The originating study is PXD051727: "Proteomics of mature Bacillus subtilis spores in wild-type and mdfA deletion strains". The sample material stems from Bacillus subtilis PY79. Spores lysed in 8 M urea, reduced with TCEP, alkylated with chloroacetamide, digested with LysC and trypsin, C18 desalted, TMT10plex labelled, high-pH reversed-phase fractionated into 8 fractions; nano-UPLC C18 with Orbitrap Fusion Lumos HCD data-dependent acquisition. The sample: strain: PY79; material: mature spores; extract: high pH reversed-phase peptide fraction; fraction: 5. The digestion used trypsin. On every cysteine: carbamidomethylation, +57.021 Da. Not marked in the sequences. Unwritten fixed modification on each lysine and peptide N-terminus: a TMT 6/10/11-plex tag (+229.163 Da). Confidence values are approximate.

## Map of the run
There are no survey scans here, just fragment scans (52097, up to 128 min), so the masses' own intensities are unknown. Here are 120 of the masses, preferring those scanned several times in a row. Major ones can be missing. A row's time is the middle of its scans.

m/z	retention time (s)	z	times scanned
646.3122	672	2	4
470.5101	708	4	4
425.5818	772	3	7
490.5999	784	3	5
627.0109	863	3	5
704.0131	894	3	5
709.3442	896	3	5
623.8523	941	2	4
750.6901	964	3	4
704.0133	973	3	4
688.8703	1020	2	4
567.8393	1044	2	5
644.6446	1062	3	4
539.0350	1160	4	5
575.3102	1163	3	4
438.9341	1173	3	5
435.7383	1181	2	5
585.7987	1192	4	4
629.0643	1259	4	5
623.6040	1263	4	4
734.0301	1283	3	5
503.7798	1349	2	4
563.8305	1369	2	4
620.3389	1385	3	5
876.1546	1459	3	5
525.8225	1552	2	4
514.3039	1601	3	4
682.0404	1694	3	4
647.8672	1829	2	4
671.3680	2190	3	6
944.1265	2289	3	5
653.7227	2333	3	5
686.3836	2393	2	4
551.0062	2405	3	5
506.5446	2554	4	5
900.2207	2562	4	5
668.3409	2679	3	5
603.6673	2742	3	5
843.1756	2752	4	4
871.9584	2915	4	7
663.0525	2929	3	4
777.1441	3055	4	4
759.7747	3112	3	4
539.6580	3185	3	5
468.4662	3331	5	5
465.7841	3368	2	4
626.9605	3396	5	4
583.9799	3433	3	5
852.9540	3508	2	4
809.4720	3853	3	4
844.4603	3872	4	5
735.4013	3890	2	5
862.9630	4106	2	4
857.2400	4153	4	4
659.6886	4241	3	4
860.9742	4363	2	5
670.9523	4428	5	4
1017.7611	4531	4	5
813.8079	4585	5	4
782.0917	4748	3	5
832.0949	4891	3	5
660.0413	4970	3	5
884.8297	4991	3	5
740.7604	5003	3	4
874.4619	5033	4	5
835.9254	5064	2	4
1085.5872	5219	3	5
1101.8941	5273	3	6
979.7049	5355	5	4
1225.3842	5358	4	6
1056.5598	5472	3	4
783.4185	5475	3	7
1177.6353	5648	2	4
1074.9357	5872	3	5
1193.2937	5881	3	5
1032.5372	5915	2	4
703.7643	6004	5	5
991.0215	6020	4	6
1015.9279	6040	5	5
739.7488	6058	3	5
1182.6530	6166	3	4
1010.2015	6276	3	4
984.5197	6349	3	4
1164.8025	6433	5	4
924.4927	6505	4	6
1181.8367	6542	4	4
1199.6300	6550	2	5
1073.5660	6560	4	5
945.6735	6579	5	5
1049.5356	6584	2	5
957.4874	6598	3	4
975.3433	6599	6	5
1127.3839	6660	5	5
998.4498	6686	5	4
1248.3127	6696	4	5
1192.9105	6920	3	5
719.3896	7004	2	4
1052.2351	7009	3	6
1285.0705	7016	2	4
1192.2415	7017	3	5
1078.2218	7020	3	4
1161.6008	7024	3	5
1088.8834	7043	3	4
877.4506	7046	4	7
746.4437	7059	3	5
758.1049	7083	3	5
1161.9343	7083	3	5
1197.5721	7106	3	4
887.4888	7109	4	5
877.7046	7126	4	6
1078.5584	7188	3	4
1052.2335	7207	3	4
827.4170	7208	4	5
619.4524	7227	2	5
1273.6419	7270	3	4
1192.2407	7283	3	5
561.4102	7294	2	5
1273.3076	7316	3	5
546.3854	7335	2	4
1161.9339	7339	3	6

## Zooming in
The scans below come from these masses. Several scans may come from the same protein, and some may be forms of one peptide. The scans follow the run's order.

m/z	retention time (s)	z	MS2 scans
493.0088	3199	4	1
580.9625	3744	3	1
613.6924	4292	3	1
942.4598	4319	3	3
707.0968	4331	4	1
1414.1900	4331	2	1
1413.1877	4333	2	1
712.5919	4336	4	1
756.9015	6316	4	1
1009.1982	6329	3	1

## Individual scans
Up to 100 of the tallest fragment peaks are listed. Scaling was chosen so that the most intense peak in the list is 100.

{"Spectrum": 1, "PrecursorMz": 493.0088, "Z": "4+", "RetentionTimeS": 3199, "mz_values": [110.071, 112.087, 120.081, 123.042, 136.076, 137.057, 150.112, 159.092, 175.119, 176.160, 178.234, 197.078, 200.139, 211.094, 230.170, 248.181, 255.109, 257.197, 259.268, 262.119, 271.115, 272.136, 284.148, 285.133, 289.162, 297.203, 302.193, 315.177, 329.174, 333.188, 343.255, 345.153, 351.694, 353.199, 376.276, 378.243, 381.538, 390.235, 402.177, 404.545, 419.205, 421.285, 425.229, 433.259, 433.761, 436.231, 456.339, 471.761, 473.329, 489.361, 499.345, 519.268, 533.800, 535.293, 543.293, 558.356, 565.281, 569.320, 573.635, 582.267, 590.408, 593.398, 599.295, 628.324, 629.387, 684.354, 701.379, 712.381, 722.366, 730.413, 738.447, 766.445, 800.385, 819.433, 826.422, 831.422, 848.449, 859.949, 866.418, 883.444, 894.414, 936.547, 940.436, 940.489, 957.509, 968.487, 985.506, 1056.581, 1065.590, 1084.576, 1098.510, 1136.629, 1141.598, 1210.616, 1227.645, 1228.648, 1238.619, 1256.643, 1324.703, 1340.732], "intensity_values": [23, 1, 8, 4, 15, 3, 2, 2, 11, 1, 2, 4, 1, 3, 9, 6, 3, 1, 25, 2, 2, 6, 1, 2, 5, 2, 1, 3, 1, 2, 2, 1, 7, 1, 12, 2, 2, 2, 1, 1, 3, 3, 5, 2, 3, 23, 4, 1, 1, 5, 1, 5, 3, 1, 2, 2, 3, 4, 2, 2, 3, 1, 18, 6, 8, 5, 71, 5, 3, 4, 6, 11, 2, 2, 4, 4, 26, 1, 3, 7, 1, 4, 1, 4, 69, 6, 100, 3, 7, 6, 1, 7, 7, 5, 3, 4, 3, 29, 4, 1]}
What it could be:
1. AREDFHVGNLYFNR picked at isotope +2: almost certain
Protein: 1-pyrroline-5-carboxylate dehydrogenase (rocA, P39634)
Peak identities:
110.071: H immonium
112.087: R-NH3 immonium
120.081: F immonium
136.076: Y immonium
175.119: y1
230.170: cleaved tag
262.119: internal FN
272.136: y2-NH3
285.133: internal FH
289.162: y2
329.174: b6(3+)
419.205: y3-NH3
436.231: y3
558.356: a3
569.320: b3-NH3
582.267: y4-NH3
599.295: y4
628.324: b9(2+)
684.354: b4-NH3
701.379: b4
712.381: y5
826.422: y6
831.422: b5-NH3
848.449: b5
866.418: y7-NH3
883.444: y7
957.509: a6
968.487: b6-NH3
985.506: b6
1056.581: a7
1084.576: b7
1141.598: b8
1238.619: b9-NH3

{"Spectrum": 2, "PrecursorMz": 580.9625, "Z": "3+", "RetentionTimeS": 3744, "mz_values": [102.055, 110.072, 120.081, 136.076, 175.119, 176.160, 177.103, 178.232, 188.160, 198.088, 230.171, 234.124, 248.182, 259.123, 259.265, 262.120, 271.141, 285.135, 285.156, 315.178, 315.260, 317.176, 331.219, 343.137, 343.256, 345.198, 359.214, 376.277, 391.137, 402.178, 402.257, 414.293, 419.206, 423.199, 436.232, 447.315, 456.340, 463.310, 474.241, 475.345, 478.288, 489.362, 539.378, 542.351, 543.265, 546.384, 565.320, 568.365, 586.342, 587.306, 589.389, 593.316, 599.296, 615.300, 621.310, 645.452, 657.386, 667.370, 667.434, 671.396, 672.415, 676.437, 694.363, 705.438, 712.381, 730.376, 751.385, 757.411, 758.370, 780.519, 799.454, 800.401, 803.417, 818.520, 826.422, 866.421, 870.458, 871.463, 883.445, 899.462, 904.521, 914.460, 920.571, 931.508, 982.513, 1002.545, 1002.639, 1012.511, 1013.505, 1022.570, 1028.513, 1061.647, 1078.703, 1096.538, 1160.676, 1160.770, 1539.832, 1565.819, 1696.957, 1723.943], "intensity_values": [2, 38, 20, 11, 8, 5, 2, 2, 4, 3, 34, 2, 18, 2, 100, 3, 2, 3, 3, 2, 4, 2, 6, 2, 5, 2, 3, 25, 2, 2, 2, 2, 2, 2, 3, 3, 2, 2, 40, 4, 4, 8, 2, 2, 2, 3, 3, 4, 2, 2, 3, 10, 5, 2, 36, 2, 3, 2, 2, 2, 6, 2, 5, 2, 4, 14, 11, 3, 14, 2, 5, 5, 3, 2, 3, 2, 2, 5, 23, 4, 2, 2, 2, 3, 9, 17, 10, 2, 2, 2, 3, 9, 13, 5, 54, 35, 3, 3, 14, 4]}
What it could be:
1. EDFHVGNLYFNR picked at isotope +1: almost certain
Protein: 1-pyrroline-5-carboxylate dehydrogenase (rocA, P39634)
Peak identities:
102.055: E immonium
110.072: H immonium
120.081: F immonium
136.076: Y immonium
175.119: y1
230.171: cleaved tag
271.141: internal VGN
285.156: internal GNL
331.219: a1
359.214: b1
419.206: y3-NH3
436.232: y3
474.241: b2
593.316: a3
599.296: y4
621.310: b3
712.381: y5
730.376: a4
758.370: b4
826.422: y6
866.421: y7-NH3
883.445: y7
914.460: b6
982.513: y8

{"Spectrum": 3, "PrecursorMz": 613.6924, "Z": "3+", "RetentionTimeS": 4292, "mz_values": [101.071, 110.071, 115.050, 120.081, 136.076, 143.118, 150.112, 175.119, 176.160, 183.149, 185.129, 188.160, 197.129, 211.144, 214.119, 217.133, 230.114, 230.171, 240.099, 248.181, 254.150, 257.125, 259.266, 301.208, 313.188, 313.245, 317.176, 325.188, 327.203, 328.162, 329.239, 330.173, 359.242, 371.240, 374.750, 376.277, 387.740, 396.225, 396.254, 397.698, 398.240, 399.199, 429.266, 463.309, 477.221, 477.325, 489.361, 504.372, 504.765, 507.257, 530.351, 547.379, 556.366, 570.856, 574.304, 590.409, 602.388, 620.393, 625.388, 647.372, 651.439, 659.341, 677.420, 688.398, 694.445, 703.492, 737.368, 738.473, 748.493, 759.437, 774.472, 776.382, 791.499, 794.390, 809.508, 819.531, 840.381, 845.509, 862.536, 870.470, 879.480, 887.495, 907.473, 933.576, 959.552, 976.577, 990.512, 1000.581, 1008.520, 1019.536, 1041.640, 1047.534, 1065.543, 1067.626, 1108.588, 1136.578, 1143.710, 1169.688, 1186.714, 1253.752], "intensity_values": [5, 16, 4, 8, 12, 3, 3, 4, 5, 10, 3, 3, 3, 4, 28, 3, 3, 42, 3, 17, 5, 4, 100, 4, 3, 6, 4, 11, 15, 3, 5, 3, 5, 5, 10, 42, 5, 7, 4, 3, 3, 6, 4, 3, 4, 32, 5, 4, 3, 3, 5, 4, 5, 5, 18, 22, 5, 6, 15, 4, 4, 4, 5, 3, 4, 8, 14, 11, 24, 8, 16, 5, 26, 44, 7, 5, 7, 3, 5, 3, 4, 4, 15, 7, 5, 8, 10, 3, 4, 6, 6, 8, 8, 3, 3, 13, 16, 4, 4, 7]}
What it could be:
1. NTEYGLTGALLTK: almost certain
Protein: 1-pyrroline-5-carboxylate dehydrogenase (rocA, P39634)
Peak identities:
136.076: Y immonium
230.114: internal TGA
230.171: cleaved tag
376.277: y1
477.325: y2
574.304: b3
590.409: y3
703.492: y4
737.368: b4
776.382: b5-H2O
794.390: b5
879.480: a6
907.473: b6
990.512: b7-H2O
1008.520: b7
1047.534: b8-H2O
1065.543: b8
1108.588: a9
1136.578: b9

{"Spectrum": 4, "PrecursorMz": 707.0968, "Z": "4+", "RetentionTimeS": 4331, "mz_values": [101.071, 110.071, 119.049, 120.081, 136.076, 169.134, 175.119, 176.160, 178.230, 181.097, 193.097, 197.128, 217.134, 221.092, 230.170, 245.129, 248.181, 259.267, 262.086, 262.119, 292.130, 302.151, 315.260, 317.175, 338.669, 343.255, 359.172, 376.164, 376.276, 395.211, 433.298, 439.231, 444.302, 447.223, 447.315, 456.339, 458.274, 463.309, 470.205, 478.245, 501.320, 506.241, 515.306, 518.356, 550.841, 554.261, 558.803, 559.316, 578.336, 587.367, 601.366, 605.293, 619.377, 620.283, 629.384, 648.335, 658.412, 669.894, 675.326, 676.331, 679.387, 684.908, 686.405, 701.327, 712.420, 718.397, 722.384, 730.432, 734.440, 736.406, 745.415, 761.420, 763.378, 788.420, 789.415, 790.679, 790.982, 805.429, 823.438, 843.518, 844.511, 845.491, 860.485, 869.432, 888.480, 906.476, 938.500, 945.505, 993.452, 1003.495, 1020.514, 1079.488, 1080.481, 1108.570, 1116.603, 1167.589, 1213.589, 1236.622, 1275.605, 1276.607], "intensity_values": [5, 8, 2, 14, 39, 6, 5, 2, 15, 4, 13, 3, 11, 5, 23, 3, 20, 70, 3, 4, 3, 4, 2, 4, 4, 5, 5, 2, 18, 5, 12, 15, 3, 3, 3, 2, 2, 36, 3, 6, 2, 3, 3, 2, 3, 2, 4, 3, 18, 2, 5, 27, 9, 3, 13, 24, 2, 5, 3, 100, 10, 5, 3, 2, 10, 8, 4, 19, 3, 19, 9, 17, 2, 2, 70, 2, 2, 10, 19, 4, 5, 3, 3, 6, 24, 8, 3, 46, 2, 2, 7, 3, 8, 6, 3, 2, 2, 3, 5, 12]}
What it could be:
1. GCTGAIVGYQPFGGFNM[Oxidation]SGTDSK: almost certain
Protein: 1-pyrroline-5-carboxylate dehydrogenase (rocA, P39634)
Peak identities:
101.071: Q immonium
120.081: F immonium
136.076: Y immonium
193.097: internal GY-CO
217.134: internal PF-CO
221.092: internal GY
230.170: cleaved tag
245.129: internal PF
262.086: internal CT
262.119: internal FN
292.130: internal YQ
302.151: internal PFG
359.172: internal PFGG
376.164: internal GGFN
376.276: y1
447.223: b2
463.309: y2
506.241: internal PFGGF
578.336: y3
605.293: b4
620.283: internal PFGGFN
648.335: a5
676.331: b5
679.387: y4
718.397: y5-H2O
736.406: y5
761.420: a6
789.415: b6
805.429: y6-H2O
823.438: y6
860.485: a7
888.480: b7
906.476: y7-CH4SO
945.505: b8
1020.514: y8-CH4SO
1108.570: b9
1167.589: y9-CH4SO
1236.622: b10

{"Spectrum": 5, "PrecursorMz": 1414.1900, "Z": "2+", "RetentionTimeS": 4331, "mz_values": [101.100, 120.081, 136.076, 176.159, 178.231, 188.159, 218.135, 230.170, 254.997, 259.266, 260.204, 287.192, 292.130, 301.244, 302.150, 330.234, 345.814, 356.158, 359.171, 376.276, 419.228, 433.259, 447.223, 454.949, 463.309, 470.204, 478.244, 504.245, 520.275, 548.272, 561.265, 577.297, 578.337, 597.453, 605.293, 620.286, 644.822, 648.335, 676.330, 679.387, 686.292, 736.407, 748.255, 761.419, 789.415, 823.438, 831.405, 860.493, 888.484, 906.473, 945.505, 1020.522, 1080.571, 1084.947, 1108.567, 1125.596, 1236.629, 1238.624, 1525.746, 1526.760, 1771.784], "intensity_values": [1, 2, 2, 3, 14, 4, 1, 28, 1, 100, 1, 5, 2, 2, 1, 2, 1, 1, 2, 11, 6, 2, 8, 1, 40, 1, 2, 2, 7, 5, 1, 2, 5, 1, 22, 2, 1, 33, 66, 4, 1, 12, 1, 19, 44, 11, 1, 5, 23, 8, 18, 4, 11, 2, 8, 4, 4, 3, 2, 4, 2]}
What it could be:
1. GCTGAIVGYQPFGGFNM[Oxidation]SGTDSK picked at isotope +2: highly likely
Protein: 1-pyrroline-5-carboxylate dehydrogenase (rocA, P39634)
Peak identities:
120.081: F immonium
136.076: Y immonium
230.170: cleaved tag
287.192: b1
292.130: internal YQ
302.150: internal PFG
359.171: internal PFGG
376.276: y1
419.228: a2
447.223: b2
463.309: y2
520.275: a3
548.272: b3
577.297: a4
578.337: y3
605.293: b4
620.286: internal PFGGFN
648.335: a5
676.330: b5
679.387: y4
736.407: y5
761.419: a6
789.415: b6
823.438: y6
860.493: a7
888.484: b7
906.473: y7-CH4SO
945.505: b8
1020.522: y8-CH4SO
1080.571: a9
1108.567: b9
1236.629: b10
1525.746: y13-CH4SO
1526.760: y13-CH4SO iso1

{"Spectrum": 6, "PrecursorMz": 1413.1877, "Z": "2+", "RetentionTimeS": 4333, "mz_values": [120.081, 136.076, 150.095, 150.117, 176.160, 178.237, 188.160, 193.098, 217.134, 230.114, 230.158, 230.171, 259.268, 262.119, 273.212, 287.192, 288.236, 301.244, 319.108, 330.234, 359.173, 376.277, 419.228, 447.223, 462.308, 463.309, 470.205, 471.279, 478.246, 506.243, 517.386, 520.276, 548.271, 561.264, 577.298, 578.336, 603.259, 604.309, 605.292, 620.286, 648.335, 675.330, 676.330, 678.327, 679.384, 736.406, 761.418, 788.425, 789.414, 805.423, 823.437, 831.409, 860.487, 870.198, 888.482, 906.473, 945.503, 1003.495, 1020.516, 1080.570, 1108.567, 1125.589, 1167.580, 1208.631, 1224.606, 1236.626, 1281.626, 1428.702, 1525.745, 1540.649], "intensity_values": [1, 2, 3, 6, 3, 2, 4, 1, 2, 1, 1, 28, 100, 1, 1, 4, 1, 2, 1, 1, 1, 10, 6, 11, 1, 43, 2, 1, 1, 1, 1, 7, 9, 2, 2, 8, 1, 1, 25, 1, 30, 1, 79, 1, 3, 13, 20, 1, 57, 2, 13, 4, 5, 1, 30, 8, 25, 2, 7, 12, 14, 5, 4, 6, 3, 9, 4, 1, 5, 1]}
The same neutral mass as scan 4, in a different charge state and at about the same time. Recurring here: scan 4's b9, b10, y1, y2, y3, y4, y5 and y6.
What it could be:
1. GCTGAIVGYQPFGGFNM[Oxidation]SGTDSK: almost certain
Protein: 1-pyrroline-5-carboxylate dehydrogenase (rocA, P39634)
Peak identities:
120.081: F immonium
136.076: Y immonium
230.114: internal TGA
230.171: cleaved tag
262.119: internal FN
287.192: b1
319.108: internal CTG
359.173: internal PFGG
376.277: y1
419.228: a2
447.223: b2
463.309: y2
506.243: internal PFGGF
520.276: a3
548.271: b3
577.298: a4
578.336: y3
605.292: b4
620.286: internal PFGGFN
648.335: a5
676.330: b5
679.384: y4
736.406: y5
761.418: a6
789.414: b6
805.423: y6-H2O
823.437: y6
860.487: a7
888.482: b7
906.473: y7-CH4SO
945.503: b8
1020.516: y8-CH4SO
1080.570: a9
1108.567: b9
1167.580: y9-CH4SO
1208.631: a10
1224.606: y10-CH4SO
1236.626: b10
1281.626: y11-CH4SO
1428.702: y12-CH4SO
1525.745: y13-CH4SO

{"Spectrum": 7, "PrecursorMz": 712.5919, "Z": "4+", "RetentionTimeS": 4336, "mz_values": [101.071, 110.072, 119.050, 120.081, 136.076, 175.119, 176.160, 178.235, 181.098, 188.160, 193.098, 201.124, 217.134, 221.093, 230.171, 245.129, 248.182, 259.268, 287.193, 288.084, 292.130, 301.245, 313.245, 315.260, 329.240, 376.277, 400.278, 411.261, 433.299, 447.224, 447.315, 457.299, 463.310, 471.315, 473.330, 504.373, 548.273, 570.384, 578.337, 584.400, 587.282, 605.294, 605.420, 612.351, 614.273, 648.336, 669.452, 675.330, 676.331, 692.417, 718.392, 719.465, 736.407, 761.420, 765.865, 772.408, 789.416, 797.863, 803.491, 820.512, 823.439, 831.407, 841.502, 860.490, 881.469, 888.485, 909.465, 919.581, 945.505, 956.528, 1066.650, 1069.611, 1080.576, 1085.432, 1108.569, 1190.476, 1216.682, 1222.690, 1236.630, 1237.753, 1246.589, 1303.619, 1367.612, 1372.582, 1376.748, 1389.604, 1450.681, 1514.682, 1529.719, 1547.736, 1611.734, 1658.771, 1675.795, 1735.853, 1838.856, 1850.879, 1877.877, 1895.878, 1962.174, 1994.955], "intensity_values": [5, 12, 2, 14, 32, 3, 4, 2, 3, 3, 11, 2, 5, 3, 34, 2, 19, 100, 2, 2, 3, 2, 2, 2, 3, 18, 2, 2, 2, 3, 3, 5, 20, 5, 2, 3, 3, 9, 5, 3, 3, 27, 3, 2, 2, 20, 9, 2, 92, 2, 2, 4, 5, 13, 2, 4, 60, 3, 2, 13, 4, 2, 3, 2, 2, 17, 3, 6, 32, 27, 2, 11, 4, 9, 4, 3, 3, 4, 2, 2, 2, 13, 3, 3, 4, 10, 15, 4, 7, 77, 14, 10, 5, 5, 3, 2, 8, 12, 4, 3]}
What it could be: unassigned

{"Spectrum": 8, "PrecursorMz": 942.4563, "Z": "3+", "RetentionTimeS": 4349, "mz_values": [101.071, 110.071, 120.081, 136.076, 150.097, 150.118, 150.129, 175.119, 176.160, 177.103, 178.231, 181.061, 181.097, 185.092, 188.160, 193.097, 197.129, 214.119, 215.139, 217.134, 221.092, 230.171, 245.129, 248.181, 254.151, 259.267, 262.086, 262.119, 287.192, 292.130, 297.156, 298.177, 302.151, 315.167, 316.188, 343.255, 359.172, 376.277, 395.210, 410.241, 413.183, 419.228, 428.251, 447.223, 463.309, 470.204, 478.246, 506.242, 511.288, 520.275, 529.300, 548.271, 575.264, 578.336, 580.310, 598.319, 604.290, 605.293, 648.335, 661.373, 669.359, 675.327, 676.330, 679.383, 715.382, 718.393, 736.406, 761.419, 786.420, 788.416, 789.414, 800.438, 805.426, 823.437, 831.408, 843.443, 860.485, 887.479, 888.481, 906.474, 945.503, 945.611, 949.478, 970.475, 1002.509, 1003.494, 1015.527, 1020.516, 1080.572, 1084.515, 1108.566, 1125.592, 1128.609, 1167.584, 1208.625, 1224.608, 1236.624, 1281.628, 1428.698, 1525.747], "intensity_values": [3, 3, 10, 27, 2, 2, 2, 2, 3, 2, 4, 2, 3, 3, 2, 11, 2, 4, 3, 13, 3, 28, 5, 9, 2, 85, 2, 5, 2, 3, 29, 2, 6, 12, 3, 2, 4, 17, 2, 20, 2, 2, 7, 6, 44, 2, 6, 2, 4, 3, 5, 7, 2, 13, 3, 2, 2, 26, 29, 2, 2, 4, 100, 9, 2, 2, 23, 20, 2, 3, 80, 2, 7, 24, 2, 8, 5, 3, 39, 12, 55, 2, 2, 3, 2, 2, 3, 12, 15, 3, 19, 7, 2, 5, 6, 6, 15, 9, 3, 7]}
The same neutral mass as scan 4, in a different charge state and at about the same time. The peaks in common include that scan's b9, b10, y1, y2, y3, y4, y5 and y6.
What it could be:
1. GCTGAIVGYQPFGGFNM[Oxidation]SGTDSK: almost certain
Protein: 1-pyrroline-5-carboxylate dehydrogenase (rocA, P39634)
Peak identities:
101.071: Q immonium
120.081: F immonium
136.076: Y immonium
193.097: internal GY-CO
217.134: internal PF-CO
221.092: internal GY
230.171: cleaved tag
245.129: internal PF
262.086: internal CT
262.119: internal FN
287.192: b1
292.130: internal YQ
302.151: internal PFG
359.172: internal PFGG
376.277: y1
419.228: a2
447.223: b2
463.309: y2
506.242: internal PFGGF
520.275: a3
548.271: b3
578.336: y3
605.293: b4
648.335: a5
661.373: y4-H2O
676.330: b5
679.383: y4
718.393: y5-H2O
736.406: y5
761.419: a6
789.414: b6
805.426: y6-H2O
823.437: y6
860.485: a7
888.481: b7
906.474: y7-CH4SO
945.503: b8
970.475: y7
1020.516: y8-CH4SO
1080.572: a9
1084.515: y8
1108.566: b9
1167.584: y9-CH4SO
1208.625: a10
1224.608: y10-CH4SO
1236.624: b10
1281.628: y11-CH4SO
1428.698: y12-CH4SO
1525.747: y13-CH4SO

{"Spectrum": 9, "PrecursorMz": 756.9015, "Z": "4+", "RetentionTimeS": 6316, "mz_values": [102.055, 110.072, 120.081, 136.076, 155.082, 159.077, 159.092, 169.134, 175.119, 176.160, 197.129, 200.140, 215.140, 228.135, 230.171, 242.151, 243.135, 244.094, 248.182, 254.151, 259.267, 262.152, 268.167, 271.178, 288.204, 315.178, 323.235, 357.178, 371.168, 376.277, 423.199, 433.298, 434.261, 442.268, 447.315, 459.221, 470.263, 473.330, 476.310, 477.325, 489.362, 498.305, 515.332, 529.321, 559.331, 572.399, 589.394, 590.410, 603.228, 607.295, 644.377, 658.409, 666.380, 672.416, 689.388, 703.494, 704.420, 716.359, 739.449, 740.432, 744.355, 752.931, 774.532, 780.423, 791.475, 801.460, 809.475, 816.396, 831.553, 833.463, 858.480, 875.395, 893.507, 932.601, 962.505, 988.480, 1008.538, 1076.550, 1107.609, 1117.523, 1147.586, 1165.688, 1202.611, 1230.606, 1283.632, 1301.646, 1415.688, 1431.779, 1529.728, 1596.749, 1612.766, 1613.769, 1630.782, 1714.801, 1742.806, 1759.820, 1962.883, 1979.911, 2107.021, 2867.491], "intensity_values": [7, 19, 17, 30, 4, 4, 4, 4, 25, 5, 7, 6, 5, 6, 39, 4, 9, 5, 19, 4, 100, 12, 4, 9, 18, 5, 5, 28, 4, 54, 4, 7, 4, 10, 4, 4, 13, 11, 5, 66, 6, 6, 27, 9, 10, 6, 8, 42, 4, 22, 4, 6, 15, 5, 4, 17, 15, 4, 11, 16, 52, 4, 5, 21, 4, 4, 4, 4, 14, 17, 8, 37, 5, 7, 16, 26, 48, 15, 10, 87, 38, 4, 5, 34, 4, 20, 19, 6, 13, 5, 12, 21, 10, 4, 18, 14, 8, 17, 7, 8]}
Against scan 3, this peptide measures about 1185.52 Da heavier. The peaks in common include that scan's y1, y2, y3 and y4. Shifted by that mass: that scan's b3 to 1759.820 (b13 here), b5 to 1979.911 (b15 here).
What it could be:
1. DFDHMLEIANNTEYGLTGALLTK: almost certain
Protein: 1-pyrroline-5-carboxylate dehydrogenase (rocA, P39634)
Peak identities:
102.055: E immonium
110.072: H immonium
120.081: F immonium
136.076: Y immonium
159.077: internal TG
197.129: internal LT-H2O
215.140: internal LT
230.171: cleaved tag
242.151: internal GAL
243.135: internal LE
376.277: y1
477.325: y2
572.399: y3-H2O
590.410: y3
607.295: b3
703.494: y4
716.359: a4
744.355: b4
774.532: y5
831.553: y6
875.395: b5
932.601: y7
988.480: b6
1117.523: b7
1202.611: a8
1230.606: b8
1283.632: b9-H2O
1301.646: b9
1415.688: b10
1529.728: b11
1612.766: b12-H2O
1613.769: b12-H2O iso1
1630.782: b12
1742.806: b13-NH3
1759.820: b13
1962.883: b15-NH3
1979.911: b15

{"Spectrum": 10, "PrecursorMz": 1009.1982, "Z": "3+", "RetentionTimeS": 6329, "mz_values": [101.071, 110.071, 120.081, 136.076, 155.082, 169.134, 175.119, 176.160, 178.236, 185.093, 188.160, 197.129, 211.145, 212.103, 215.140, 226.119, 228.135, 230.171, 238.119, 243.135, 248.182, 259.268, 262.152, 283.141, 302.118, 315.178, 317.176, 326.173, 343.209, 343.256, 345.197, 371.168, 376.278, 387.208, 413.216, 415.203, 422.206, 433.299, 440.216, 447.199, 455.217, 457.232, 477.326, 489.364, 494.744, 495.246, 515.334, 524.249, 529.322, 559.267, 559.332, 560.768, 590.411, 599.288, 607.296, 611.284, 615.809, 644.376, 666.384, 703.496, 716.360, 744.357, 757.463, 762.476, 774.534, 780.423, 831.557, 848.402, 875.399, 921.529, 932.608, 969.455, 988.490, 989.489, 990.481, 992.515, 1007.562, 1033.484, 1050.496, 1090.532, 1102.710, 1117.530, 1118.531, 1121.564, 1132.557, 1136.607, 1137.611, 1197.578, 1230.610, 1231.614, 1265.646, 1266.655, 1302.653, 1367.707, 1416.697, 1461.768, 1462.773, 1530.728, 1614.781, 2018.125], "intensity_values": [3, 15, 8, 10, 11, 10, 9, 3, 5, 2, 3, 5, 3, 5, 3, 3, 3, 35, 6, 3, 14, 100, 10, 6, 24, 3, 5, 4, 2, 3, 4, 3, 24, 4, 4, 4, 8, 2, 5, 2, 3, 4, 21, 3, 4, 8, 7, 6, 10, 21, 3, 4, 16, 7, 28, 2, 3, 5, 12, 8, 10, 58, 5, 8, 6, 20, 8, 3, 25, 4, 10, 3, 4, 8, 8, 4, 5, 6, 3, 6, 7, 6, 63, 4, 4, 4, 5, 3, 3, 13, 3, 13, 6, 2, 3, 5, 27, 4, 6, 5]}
What it could be:
1. DFDHMLEIANNTEYGLTGALLTK picked at isotope +1: more likely than not
2. DFDHMLEIAN[Deamidated]NTEYGLTGALLTK: less likely
3. DFDHMLEIANN[Deamidated]TEYGLTGALLTK: less likely
Deamidation and a 13C precursor both add about 1 Da.
Protein: 1-pyrroline-5-carboxylate dehydrogenase (rocA, P39634)
Peak identities (top candidate):
110.071: H immonium
120.081: F immonium
136.076: Y immonium
230.171: cleaved tag
345.197: b1
376.278: y1
413.216: internal IANN
477.326: y2
494.744: b6(2+)
495.246: b6(2+) iso1
559.267: b7(2+)
590.411: y3
607.296: b3
615.809: b8(2+)
703.496: y4
716.360: a4
744.357: b4
774.534: y5
831.557: y6
875.399: b5
932.608: y7
988.490: b6
989.489: b6 iso1
1102.710: y9
1117.530: b7
1118.531: b7 iso1
1230.610: b8
1231.614: b8 iso1
1265.646: b21-H2O(2+)

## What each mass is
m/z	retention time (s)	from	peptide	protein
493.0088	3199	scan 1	AREDFHVGNLYFNR picked at isotope +2	rocA
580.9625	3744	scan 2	EDFHVGNLYFNR picked at isotope +1	rocA
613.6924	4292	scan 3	NTEYGLTGALLTK	rocA
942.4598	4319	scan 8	GCTGAIVGYQPFGGFNM[Oxidation]SGTDSK	rocA
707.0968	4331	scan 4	GCTGAIVGYQPFGGFNM[Oxidation]SGTDSK	rocA
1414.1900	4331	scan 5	GCTGAIVGYQPFGGFNM[Oxidation]SGTDSK picked at isotope +2	rocA
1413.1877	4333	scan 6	GCTGAIVGYQPFGGFNM[Oxidation]SGTDSK	rocA
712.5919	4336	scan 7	unassigned	-
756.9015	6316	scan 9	DFDHMLEIANNTEYGLTGALLTK	rocA
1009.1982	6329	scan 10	DFDHMLEIANNTEYGLTGALLTK picked at isotope +1 (uncertain)	rocA

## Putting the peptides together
- Scans 1, 2, 3, 4, 5, 6, 8, 9 and 10: 5 peptides of 1-pyrroline-5-carboxylate dehydrogenase (rocA, P39634). These scans cover residues 429-451 and 459-495 of its 515 residues.